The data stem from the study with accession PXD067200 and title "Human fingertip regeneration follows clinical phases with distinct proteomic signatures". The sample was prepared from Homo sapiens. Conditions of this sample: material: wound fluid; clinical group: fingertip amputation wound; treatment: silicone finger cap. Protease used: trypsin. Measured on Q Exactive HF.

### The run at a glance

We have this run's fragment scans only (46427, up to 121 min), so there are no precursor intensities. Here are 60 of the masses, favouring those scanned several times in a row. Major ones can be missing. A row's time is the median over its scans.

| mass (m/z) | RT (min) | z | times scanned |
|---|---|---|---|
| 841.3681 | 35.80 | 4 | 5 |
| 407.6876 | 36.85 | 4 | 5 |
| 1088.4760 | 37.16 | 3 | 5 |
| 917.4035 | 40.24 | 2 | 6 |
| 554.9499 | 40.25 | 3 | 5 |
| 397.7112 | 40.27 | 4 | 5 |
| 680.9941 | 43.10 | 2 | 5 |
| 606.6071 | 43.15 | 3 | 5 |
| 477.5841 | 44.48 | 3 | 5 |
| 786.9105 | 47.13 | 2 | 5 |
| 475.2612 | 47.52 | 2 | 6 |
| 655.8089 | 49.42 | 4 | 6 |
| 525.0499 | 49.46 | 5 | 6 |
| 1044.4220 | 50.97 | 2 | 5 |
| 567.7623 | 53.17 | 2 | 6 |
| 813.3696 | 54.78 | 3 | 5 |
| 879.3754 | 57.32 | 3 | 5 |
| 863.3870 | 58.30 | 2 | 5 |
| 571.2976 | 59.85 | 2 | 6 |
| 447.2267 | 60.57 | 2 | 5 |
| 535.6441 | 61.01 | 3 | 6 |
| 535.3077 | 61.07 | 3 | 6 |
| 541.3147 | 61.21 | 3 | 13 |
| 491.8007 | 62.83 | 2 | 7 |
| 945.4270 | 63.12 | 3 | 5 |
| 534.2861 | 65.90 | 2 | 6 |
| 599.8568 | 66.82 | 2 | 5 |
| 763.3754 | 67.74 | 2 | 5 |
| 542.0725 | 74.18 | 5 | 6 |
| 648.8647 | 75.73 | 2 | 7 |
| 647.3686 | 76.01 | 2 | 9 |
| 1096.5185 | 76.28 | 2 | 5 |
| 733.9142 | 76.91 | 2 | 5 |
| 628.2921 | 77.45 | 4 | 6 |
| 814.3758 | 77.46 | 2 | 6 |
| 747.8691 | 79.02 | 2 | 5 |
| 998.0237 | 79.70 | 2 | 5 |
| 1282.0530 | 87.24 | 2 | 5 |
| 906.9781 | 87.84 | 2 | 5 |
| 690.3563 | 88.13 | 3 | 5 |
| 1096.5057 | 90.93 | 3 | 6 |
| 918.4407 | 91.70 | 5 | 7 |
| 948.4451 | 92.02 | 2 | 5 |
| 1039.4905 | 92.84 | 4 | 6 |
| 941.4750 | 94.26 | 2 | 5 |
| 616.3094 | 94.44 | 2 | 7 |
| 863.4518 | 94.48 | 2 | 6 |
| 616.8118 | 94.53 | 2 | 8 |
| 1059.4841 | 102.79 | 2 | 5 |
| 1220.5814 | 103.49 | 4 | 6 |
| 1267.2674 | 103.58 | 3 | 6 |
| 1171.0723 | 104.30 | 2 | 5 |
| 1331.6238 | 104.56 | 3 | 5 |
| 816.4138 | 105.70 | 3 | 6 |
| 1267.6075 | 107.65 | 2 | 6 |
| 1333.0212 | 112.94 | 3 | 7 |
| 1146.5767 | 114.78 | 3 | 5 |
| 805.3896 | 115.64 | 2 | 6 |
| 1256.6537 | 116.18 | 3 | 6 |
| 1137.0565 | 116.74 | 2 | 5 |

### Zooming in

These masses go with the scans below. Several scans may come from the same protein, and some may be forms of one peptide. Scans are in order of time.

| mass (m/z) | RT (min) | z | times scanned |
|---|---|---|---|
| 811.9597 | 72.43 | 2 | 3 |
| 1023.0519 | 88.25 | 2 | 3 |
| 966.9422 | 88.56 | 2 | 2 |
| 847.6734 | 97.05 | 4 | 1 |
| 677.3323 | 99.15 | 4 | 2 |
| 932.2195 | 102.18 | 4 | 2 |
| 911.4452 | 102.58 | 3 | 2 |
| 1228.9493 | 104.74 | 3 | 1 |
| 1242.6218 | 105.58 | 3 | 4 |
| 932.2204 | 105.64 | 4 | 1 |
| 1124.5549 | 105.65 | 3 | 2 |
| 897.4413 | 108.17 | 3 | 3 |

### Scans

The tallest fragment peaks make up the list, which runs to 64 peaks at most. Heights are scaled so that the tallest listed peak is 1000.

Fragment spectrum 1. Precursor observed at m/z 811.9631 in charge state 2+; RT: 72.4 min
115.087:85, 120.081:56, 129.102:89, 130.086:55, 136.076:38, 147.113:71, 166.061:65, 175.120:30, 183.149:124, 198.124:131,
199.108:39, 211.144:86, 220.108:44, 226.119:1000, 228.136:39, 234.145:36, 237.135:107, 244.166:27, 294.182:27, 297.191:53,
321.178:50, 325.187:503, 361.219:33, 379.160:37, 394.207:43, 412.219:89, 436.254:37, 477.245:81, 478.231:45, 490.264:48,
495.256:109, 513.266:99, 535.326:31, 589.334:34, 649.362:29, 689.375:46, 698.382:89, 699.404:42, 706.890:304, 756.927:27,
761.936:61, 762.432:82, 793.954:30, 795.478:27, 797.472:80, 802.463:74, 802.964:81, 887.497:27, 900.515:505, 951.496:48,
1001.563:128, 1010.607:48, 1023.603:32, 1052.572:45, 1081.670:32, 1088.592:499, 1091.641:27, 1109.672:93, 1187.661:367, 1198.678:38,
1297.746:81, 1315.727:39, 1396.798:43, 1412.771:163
Peptide: unknown

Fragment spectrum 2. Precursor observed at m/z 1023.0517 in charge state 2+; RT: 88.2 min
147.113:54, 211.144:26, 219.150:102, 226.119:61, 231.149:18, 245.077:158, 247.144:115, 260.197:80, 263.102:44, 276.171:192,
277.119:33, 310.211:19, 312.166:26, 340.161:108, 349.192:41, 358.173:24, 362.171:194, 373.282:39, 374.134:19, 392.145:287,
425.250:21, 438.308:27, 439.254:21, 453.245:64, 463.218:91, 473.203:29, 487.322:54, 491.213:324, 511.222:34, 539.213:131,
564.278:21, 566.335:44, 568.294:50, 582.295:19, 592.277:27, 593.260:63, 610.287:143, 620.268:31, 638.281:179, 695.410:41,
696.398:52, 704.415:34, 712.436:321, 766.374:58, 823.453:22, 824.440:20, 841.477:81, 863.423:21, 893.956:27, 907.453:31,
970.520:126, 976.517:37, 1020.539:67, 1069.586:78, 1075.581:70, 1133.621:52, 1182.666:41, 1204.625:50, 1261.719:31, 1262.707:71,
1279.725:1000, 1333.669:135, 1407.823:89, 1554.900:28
Peptide: VFDEFKPLVEEPQNLIK (99%)
From: Albumin (ALB, P02768)
Annotated peaks:
m/z 147.113: y1
m/z 211.144: internal PL
m/z 219.150: a2
m/z 226.119: internal PQ
m/z 245.077: internal DE
m/z 247.144: b2
m/z 260.197: y2
m/z 263.102: internal FD
m/z 276.171: internal FK
m/z 277.119: internal EF
m/z 310.211: internal PLV
m/z 340.161: internal PQN
m/z 362.171: b3
m/z 373.282: y3
m/z 374.134: internal FDE-H2O
m/z 392.145: internal FDE
m/z 438.308: internal KPLV
m/z 439.254: internal PLVE
m/z 453.245: internal PQNL
m/z 463.218: a4
m/z 473.203: b4-H2O
m/z 487.322: y4
m/z 491.213: b4
m/z 539.213: internal FDEF
m/z 568.294: internal PLVEE
m/z 610.287: a5
m/z 620.268: b5-H2O
m/z 638.281: b5
m/z 695.410: y6-NH3
m/z 704.415: y12²⁺
m/z 712.436: y6
m/z 766.374: b6
m/z 841.477: y7
m/z 863.423: b7
m/z 970.520: y8
m/z 976.517: b8
m/z 1069.586: y9
m/z 1075.581: b9
m/z 1182.666: y10
m/z 1204.625: b10
m/z 1261.719: y11-H2O
m/z 1262.707: y11-NH3
m/z 1279.725: y11
m/z 1333.669: b11
m/z 1407.823: y12
m/z 1554.900: y13

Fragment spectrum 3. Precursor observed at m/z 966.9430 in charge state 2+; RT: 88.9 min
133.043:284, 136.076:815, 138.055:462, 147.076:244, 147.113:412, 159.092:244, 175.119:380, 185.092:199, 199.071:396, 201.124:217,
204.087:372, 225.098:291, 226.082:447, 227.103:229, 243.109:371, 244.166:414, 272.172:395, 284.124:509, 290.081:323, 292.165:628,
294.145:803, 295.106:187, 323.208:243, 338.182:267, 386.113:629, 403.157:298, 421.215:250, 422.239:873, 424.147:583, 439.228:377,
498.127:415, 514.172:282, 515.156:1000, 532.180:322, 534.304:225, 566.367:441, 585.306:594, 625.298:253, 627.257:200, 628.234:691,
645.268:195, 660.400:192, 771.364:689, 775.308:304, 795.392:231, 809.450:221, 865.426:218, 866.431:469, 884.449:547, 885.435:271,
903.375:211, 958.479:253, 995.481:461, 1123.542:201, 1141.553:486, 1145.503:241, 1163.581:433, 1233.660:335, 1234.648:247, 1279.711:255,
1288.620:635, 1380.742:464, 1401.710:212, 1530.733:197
Peptide: QNC[Carbamidomethyl]ELFEQLGEYKFQ (99%)
From: Albumin (ALB, P02768)
Annotated peaks:
m/z 133.043: C(cam) immonium
m/z 136.076: Y immonium
m/z 147.076: y1
m/z 225.098: b2-H2O
m/z 226.082: b2-NH3
m/z 243.109: b2
m/z 290.081: internal C[Carbamidomethyl]E
m/z 292.165: internal YK
m/z 294.145: y2
m/z 386.113: b3-NH3
m/z 422.239: y3
m/z 514.172: b4-H2O
m/z 515.156: b4-NH3
m/z 532.180: b4
m/z 585.306: y4
m/z 627.257: b5-H2O
m/z 628.234: b5-NH3
m/z 645.268: b5
m/z 771.364: y6
m/z 775.308: b6-NH3
m/z 866.431: y7-H2O
m/z 884.449: y7
m/z 903.375: b7-H2O
m/z 995.481: y8-NH3
m/z 1123.542: y9-H2O
m/z 1141.553: y9
m/z 1145.503: b9-NH3
m/z 1288.620: y10
m/z 1401.710: y11
m/z 1530.733: y12

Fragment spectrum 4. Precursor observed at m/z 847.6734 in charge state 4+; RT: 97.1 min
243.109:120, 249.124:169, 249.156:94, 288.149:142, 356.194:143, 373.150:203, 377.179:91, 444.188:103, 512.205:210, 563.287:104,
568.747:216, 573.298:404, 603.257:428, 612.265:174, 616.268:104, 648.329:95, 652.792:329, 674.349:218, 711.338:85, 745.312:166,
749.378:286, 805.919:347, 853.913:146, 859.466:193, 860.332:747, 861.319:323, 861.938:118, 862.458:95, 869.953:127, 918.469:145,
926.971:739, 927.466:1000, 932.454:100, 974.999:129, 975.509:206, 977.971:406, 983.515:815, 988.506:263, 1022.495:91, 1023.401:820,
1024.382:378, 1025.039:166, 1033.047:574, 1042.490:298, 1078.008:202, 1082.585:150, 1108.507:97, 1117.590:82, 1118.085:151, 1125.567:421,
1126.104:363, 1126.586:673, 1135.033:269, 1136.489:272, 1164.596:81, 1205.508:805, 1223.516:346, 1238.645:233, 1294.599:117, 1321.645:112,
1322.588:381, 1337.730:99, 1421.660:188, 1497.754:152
Peptide: RMPC[Carbamidomethyl]AEDYLSVVLNQLC[Carbamidomethyl]VLHEK[Carboxymethyl]TPVSDR (35%)
From: Albumin (ALB, P02768), if the peptide is right
Annotated peaks:
m/z 243.109: internal NQ
m/z 288.149: b2
m/z 356.194: internal LNQ
m/z 377.179: y3
m/z 512.205: b8²⁺
m/z 568.747: b9²⁺
m/z 573.298: y5
m/z 603.257: b10-H2O²⁺
m/z 612.265: b10²⁺
m/z 616.268: b5
m/z 652.792: b11-H2O²⁺
m/z 674.349: y6
m/z 711.338: b12²⁺
m/z 745.312: b6
m/z 860.332: b7
m/z 927.466: y15²⁺
m/z 974.999: y16-H2O²⁺
m/z 1023.401: b8
m/z 1117.590: y19-H2O²⁺
m/z 1118.085: y19-NH3²⁺
m/z 1126.586: y19²⁺
m/z 1136.489: b9
m/z 1205.508: b10-H2O
m/z 1223.516: b10
m/z 1294.599: a11
m/z 1322.588: b11
m/z 1421.660: b12

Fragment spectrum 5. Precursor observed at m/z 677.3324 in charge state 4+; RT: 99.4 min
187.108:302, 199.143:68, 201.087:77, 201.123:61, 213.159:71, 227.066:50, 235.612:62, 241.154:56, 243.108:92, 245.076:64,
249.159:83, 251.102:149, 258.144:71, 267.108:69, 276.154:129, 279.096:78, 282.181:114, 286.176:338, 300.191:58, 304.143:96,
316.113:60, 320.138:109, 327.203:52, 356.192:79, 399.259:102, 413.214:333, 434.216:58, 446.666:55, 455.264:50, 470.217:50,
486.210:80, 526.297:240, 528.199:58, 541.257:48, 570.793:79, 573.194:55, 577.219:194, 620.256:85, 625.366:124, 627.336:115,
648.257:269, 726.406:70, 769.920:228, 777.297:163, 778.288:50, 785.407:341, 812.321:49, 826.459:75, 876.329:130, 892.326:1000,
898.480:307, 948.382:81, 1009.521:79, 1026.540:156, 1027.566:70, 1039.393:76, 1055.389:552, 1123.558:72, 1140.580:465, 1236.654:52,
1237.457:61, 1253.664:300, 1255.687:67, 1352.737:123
Peptide: RM[Dioxidation]PC[Carbamidomethyl]AEDYLSVVLNQLC[Carbamidomethyl]VLHEK (90%)
From: Albumin (ALB, P02768)
Annotated peaks:
m/z 187.108: internal SV
m/z 199.143: internal VV
m/z 201.087: internal AE
m/z 201.123: internal LS
m/z 213.159: internal VL
m/z 227.066: internal ED-H2O
m/z 243.108: internal NQ
m/z 245.076: internal ED
m/z 251.102: internal DY-CO
m/z 258.144: y2-H2O
m/z 267.108: internal HE
m/z 276.154: y2
m/z 279.096: internal DY
m/z 282.181: internal LSV-H2O
m/z 286.176: internal SVV
m/z 300.191: internal LSV
m/z 316.113: internal AED
m/z 320.138: b2
m/z 327.203: internal VLN
m/z 356.192: internal LNQ
m/z 399.259: internal LSVV
m/z 413.214: y3
m/z 446.666: b7²⁺
m/z 526.297: y4
m/z 528.199: b8²⁺
m/z 570.793: y9²⁺
m/z 573.194: internal PC[Carbamidomethyl]AED
m/z 577.219: b4
m/z 625.366: y5
m/z 627.336: y10²⁺
m/z 648.257: b5
m/z 726.406: y12²⁺
m/z 769.920: y13²⁺
m/z 777.297: b6
m/z 826.459: y14²⁺
m/z 892.326: b7
m/z 898.480: y7
m/z 1026.540: y8
m/z 1055.389: b8
m/z 1123.558: y9-NH3
m/z 1140.580: y9
m/z 1253.664: y10
m/z 1352.737: y11

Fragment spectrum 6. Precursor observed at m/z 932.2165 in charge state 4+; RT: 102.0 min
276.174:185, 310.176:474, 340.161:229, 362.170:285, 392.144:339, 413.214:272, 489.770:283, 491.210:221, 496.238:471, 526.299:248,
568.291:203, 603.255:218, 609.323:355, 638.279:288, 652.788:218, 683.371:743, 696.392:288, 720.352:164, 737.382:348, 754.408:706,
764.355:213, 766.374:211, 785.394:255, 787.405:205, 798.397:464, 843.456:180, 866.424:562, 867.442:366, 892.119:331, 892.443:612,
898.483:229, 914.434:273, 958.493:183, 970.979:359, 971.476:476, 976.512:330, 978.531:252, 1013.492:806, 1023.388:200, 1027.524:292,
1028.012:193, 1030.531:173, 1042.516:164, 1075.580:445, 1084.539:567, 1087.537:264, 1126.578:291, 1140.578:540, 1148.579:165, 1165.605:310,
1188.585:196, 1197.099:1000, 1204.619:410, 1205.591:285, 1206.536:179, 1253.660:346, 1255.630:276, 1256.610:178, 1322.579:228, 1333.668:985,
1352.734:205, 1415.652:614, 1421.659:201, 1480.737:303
Compared with scan 2, the neutral mass is about 1680.75 Da heavier. The peaks in common include scan 2's b3, b4, b5, b6, b8, b9, b10 and b11.
Peptide: VFDEFKPLVEEPQNLIK[Acetyl]QNC[Carbamidomethyl]ELFEQLGEYK (65%)
From: Albumin (ALB, P02768), if the peptide is right
Annotated peaks:
m/z 310.176: y2
m/z 340.161: internal PQN
m/z 362.170: b3
m/z 392.144: internal FDE
m/z 413.214: internal K[Acetyl]QN
m/z 491.210: b4
m/z 496.238: y4
m/z 526.299: internal IK[Acetyl]QN
m/z 609.323: y5
m/z 638.279: b5
m/z 720.352: y6-NH3
m/z 737.382: y6
m/z 766.374: b6
m/z 798.397: y19³⁺
m/z 866.424: y7
m/z 914.434: y14²⁺
m/z 958.493: b8-H2O
m/z 970.979: y15²⁺
m/z 971.476: y15²⁺ isotope
m/z 976.512: b8
m/z 1013.492: y8
m/z 1027.524: y16²⁺
m/z 1075.580: b9
m/z 1084.539: y17²⁺
m/z 1126.578: y9
m/z 1148.579: y18²⁺
m/z 1188.585: y19-NH3²⁺
m/z 1197.099: y19²⁺
m/z 1204.619: b10
m/z 1255.630: y10
m/z 1333.668: b11
m/z 1415.652: y11
m/z 1480.737: y24²⁺

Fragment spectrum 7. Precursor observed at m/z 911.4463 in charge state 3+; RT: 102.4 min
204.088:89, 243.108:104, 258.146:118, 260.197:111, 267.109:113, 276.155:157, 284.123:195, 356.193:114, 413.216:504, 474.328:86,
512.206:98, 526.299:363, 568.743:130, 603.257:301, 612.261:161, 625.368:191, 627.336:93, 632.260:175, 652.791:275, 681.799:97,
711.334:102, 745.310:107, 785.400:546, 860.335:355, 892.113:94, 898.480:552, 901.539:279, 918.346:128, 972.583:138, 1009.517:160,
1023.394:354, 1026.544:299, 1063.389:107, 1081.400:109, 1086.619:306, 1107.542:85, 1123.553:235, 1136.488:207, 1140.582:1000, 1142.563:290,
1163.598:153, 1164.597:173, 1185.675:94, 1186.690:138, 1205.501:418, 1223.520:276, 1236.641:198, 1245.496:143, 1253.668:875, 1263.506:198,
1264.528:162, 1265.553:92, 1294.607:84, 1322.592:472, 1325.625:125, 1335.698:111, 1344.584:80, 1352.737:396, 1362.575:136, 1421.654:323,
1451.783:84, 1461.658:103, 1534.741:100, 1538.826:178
Compared with scan 5, the neutral mass is about 26.02 Da heavier. Shared peaks include scan 5's y4, y5, y7, y8, y9, y10, y10²⁺ and y11. Shifted by that mass: scan 5's b7 to 918.346, b8 to 1081.400.
Peptide: [Acetyl]-RM[Oxidation]PC[Carbamidomethyl]AEDYLSVVLNQLC[Carbamidomethyl]VLHEK (60%)
From: Albumin (ALB, P02768), if the peptide is right
Annotated peaks:
m/z 243.108: internal NQ
m/z 258.146: y2-H2O
m/z 267.109: internal HE
m/z 276.155: y2
m/z 356.193: internal LNQ
m/z 413.216: y3
m/z 526.299: y4
m/z 625.368: y5
m/z 627.336: y10²⁺
m/z 632.260: b10-H2O²⁺
m/z 681.799: b11-H2O²⁺
m/z 785.400: y6
m/z 898.480: y7
m/z 918.346: b7
m/z 1009.517: y8-NH3
m/z 1026.544: y8
m/z 1063.389: b8-H2O
m/z 1081.400: b8
m/z 1123.553: y9-NH3
m/z 1140.582: y9
m/z 1236.641: y10-NH3
m/z 1253.668: y10
m/z 1263.506: b10-H2O
m/z 1335.698: y11-NH3
m/z 1352.737: y11
m/z 1362.575: b11-H2O
m/z 1451.783: y12
m/z 1461.658: b12-H2O
m/z 1538.826: y13

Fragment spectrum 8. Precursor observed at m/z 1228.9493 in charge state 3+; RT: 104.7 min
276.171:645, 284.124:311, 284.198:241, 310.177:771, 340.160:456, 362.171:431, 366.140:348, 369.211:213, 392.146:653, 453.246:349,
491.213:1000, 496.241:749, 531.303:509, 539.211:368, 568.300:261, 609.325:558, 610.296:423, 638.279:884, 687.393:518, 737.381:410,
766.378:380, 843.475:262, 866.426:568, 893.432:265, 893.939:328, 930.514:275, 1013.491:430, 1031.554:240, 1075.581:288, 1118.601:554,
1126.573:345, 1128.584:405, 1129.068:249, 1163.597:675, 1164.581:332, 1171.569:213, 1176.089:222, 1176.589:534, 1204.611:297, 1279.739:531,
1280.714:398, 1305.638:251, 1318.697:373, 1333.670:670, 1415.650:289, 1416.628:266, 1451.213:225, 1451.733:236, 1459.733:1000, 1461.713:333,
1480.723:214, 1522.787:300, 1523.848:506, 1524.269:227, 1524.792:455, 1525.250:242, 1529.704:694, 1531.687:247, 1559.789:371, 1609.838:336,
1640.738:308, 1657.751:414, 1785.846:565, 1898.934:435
Peptide: VFDEFKPLVEEPQNLIKQNC[Carbamidomethyl]ELFEQLGEYK isolated at M+1 (85%)
From: Albumin (ALB, P02768)
Annotated peaks:
m/z 276.171: internal FK
m/z 310.177: y2
m/z 340.160: internal PQN
m/z 362.171: b3
m/z 392.146: internal FDE
m/z 453.246: internal PQNL
m/z 491.213: b4
m/z 496.241: y4
m/z 539.211: internal FDEF
m/z 568.300: internal PLVEE
m/z 609.325: y5
m/z 638.279: b5
m/z 737.381: y6
m/z 766.378: b6
m/z 866.426: y7
m/z 893.432: y14²⁺
m/z 893.939: y14²⁺ isotope
m/z 1013.491: y8
m/z 1075.581: b9
m/z 1126.573: y9
m/z 1176.089: y19²⁺
m/z 1176.589: y19²⁺ isotope
m/z 1204.611: b10
m/z 1333.670: b11
m/z 1415.650: y11
m/z 1451.213: y24-NH3²⁺
m/z 1459.733: y24²⁺
m/z 1529.704: y12
m/z 1640.738: y13-NH3
m/z 1657.751: y13
m/z 1785.846: y14
m/z 1898.934: y15

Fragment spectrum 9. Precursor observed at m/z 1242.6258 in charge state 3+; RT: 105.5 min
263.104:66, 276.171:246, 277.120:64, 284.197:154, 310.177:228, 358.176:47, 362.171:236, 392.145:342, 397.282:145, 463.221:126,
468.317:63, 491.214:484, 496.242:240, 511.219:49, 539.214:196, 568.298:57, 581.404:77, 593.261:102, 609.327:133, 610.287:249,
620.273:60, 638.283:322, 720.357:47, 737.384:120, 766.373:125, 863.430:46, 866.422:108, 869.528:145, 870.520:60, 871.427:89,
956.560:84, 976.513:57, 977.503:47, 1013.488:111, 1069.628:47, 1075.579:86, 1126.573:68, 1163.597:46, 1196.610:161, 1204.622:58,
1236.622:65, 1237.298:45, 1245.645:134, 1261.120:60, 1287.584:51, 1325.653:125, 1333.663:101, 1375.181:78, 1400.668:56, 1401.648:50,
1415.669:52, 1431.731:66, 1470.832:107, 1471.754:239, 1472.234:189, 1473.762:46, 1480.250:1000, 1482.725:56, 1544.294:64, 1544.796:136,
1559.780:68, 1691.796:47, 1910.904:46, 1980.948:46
Relative to scan 2, this peptide measures about 1680.77 Da heavier. Recurring here: that scan's b4, b5, b6, b7, b8, b9, b10 and b11. Shifted by that mass, divided by the ion's charge: that scan's y12²⁺ to 1544.796 (y25²⁺ here).
Peptide: VFDEFKPLVEEPQNLIK[Trimethyl]QNC[Carbamidomethyl]ELFEQLGEYK (75%)
From: Albumin (ALB, P02768), if the peptide is right
Annotated peaks:
m/z 263.104: internal FD
m/z 276.171: internal FK
m/z 277.120: internal EF
m/z 310.177: y2
m/z 362.171: b3
m/z 392.145: internal FDE
m/z 463.221: a4
m/z 491.214: b4
m/z 496.242: y4
m/z 539.214: internal FDEF
m/z 568.298: internal PLVEE
m/z 609.327: y5
m/z 610.287: a5
m/z 620.273: b5-H2O
m/z 638.283: b5
m/z 720.357: y6-NH3
m/z 737.384: y6
m/z 766.373: b6
m/z 863.430: b7
m/z 866.422: y7
m/z 976.513: b8
m/z 1013.488: y8
m/z 1075.579: b9
m/z 1126.573: y9
m/z 1204.622: b10
m/z 1236.622: precursor-H2O³⁺
m/z 1333.663: b11
m/z 1415.669: y11
m/z 1471.754: y24-H2O²⁺
m/z 1472.234: y24-NH3²⁺
m/z 1544.796: y25²⁺

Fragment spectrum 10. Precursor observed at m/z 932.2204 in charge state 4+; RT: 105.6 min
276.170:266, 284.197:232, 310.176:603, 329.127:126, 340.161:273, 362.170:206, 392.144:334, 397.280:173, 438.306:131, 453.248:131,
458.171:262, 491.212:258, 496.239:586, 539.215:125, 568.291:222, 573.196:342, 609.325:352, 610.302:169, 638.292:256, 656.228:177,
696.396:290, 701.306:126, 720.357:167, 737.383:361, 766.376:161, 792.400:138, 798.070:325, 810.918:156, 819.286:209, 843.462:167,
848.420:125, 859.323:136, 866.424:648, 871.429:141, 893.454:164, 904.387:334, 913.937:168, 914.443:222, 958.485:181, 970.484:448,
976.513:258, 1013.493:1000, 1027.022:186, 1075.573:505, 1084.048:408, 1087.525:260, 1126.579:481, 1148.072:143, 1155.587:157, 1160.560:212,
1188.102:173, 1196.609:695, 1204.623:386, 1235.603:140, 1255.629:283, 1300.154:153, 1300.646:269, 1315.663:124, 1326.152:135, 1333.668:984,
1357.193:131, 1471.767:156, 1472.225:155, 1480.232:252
Against scan 2, the neutral mass is about 1680.76 Da heavier. The peaks in common include scan 2's b3, b4, b6, b8, b9, b10 and b11.
Peptide: VFDEFKPLVEEPQNLIK[Acetyl]QNC[Carbamidomethyl]ELFEQLGEYK (85%)
From: Albumin (ALB, P02768)
Annotated peaks:
m/z 276.170: internal FK
m/z 284.197: internal IK[Acetyl]
m/z 310.176: y2
m/z 340.161: internal PQN
m/z 362.170: b3
m/z 392.144: internal FDE
m/z 397.280: internal LIK[Acetyl]
m/z 438.306: internal KPLV
m/z 453.248: internal PQNL
m/z 491.212: b4
m/z 496.239: y4
m/z 539.215: internal FDEF
m/z 609.325: y5
m/z 720.357: y6-NH3
m/z 737.383: y6
m/z 766.376: b6
m/z 848.420: y7-H2O
m/z 866.424: y7
m/z 893.454: b15²⁺
m/z 914.443: y14²⁺
m/z 976.513: b8
m/z 1013.493: y8
m/z 1075.573: b9
m/z 1126.579: y9
m/z 1160.560: y28³⁺
m/z 1188.102: y19-H2O²⁺
m/z 1204.623: b10
m/z 1255.629: y10
m/z 1300.646: b21²⁺
m/z 1315.663: b11-H2O
m/z 1326.152: y21²⁺
m/z 1333.668: b11
m/z 1357.193: b22²⁺
m/z 1472.225: y24-NH3²⁺

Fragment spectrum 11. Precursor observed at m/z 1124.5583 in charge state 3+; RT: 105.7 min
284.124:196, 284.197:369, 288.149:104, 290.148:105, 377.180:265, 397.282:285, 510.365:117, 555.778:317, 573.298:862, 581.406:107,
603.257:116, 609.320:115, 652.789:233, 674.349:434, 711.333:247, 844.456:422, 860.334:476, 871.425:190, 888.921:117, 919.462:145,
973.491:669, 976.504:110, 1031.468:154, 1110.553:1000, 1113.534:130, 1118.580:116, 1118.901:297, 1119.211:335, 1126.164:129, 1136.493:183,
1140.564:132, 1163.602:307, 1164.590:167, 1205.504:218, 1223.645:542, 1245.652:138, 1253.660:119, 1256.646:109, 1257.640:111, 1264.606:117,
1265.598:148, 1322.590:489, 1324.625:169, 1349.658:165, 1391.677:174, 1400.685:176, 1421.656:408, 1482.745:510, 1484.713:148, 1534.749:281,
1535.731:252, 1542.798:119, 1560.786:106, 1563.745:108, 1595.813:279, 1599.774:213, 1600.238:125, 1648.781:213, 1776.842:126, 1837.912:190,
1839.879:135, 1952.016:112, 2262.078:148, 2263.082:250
Peptide: RMPC[Carbamidomethyl]AEDYLSVVLNQLC[Carbamidomethyl]VLHEK[Acetyl]TPVSDR (90%)
From: Albumin (ALB, P02768)
Annotated peaks:
m/z 288.149: b2
m/z 290.148: y2
m/z 377.180: y3
m/z 555.778: y9²⁺
m/z 573.298: y5
m/z 603.257: b10-H2O²⁺
m/z 652.789: b11-H2O²⁺
m/z 674.349: y6
m/z 711.333: b12²⁺
m/z 844.456: y7
m/z 860.334: b7
m/z 888.921: b15²⁺
m/z 919.462: y15²⁺
m/z 973.491: y8
m/z 1110.553: y9
m/z 1118.580: y19²⁺
m/z 1118.901: precursor-NH3³⁺
m/z 1136.493: b9
m/z 1205.504: b10-H2O
m/z 1223.645: y10
m/z 1256.646: y21²⁺
m/z 1264.606: b21²⁺
m/z 1322.590: b11
m/z 1349.658: b22²⁺
m/z 1391.677: b23-NH3²⁺
m/z 1421.656: b12
m/z 1482.745: y12
m/z 1534.749: b13
m/z 1595.813: y13
m/z 1599.774: y27-NH3²⁺
m/z 1648.781: b14
m/z 1776.842: b15
m/z 1837.912: y15
m/z 2262.078: b19
m/z 2263.082: b19 isotope

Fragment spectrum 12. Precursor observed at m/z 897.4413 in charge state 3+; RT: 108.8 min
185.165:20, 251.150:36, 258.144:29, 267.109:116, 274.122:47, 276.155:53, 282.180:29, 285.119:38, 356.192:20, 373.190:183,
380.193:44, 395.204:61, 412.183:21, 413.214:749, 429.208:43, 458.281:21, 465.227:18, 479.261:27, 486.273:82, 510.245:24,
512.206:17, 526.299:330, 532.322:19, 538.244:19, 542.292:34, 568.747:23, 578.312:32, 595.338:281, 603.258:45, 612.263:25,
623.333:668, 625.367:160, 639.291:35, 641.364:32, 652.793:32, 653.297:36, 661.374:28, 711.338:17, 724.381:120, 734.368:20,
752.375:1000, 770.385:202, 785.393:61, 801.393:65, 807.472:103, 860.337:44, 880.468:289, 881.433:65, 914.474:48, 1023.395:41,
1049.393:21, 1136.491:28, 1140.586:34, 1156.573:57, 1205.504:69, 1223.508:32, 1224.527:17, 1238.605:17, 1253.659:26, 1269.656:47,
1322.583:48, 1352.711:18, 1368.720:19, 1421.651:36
Against scan 11, the neutral mass is about 681.35 Da lighter. Shared peaks include scan 11's b7, b9, b11, b12 and b12²⁺. Moved by the same mass: scan 11's y9 to 429.208 (y3 here), y10 to 542.292 (y4 here), y12 to 801.393 (y6 here), y13 to 914.474 (y7 here), y15 to 1156.573 (y9 here).
Peptide: RMPC[Carbamidomethyl]AEDYLSVVLNQLC[Carbamidomethyl]VLH[Oxidation]EK (65%)
From: Albumin (ALB, P02768), if the peptide is right
Annotated peaks:
m/z 258.144: y2-H2O
m/z 276.155: y2
m/z 412.183: y3-NH3
m/z 429.208: y3
m/z 512.206: b8²⁺
m/z 542.292: y4
m/z 568.747: b9²⁺
m/z 603.258: b10-H2O²⁺
m/z 612.263: b10²⁺
m/z 641.364: y5
m/z 652.793: b11-H2O²⁺
m/z 653.297: b11-H2O²⁺ isotope
m/z 711.338: b12²⁺
m/z 801.393: y6
m/z 860.337: b7
m/z 914.474: y7
m/z 1023.395: b8
m/z 1136.491: b9
m/z 1156.573: y9
m/z 1205.504: b10-H2O
m/z 1223.508: b10
m/z 1269.656: y10
m/z 1322.583: b11
m/z 1368.720: y11
m/z 1421.651: b12

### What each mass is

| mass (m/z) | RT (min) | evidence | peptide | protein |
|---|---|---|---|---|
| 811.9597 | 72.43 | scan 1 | unassigned | - |
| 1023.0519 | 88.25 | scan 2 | VFDEFKPLVEEPQNLIK | ALB |
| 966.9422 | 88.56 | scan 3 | QNC[Carbamidomethyl]ELFEQLGEYKFQ | ALB |
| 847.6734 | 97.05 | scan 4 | RMPC[Carbamidomethyl]AEDYLSVVLNQLC[Carbamidomethyl]VLHEK[Carboxymethyl]TPVSDR (only a guess) | ALB, if the peptide is right |
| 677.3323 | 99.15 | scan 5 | RM[Dioxidation]PC[Carbamidomethyl]AEDYLSVVLNQLC[Carbamidomethyl]VLHEK | ALB |
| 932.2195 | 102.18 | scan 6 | VFDEFKPLVEEPQNLIK[Acetyl]QNC[Carbamidomethyl]ELFEQLGEYK (uncertain) | ALB, if the peptide is right |
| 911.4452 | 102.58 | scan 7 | [Acetyl]-RM[Oxidation]PC[Carbamidomethyl]AEDYLSVVLNQLC[Carbamidomethyl]VLHEK (uncertain) | ALB, if the peptide is right |
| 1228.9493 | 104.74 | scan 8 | VFDEFKPLVEEPQNLIKQNC[Carbamidomethyl]ELFEQLGEYK isolated at M+1 | ALB |
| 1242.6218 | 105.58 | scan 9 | VFDEFKPLVEEPQNLIK[Trimethyl]QNC[Carbamidomethyl]ELFEQLGEYK (uncertain) | ALB, if the peptide is right |
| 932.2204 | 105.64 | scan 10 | VFDEFKPLVEEPQNLIK[Acetyl]QNC[Carbamidomethyl]ELFEQLGEYK | ALB |
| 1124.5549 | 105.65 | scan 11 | RMPC[Carbamidomethyl]AEDYLSVVLNQLC[Carbamidomethyl]VLHEK[Acetyl]TPVSDR | ALB |
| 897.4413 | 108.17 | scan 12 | RMPC[Carbamidomethyl]AEDYLSVVLNQLC[Carbamidomethyl]VLH[Oxidation]EK (uncertain) | ALB, if the peptide is right |

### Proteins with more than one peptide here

- Scans 2, 3, 5, 8, 10 and 11: 5 peptides of Albumin (ALB, P02768). These scans cover residues 397-428 and 469-496 of its 609 residues. Scans 4, 6, 7, 9 and 12 may belong here too.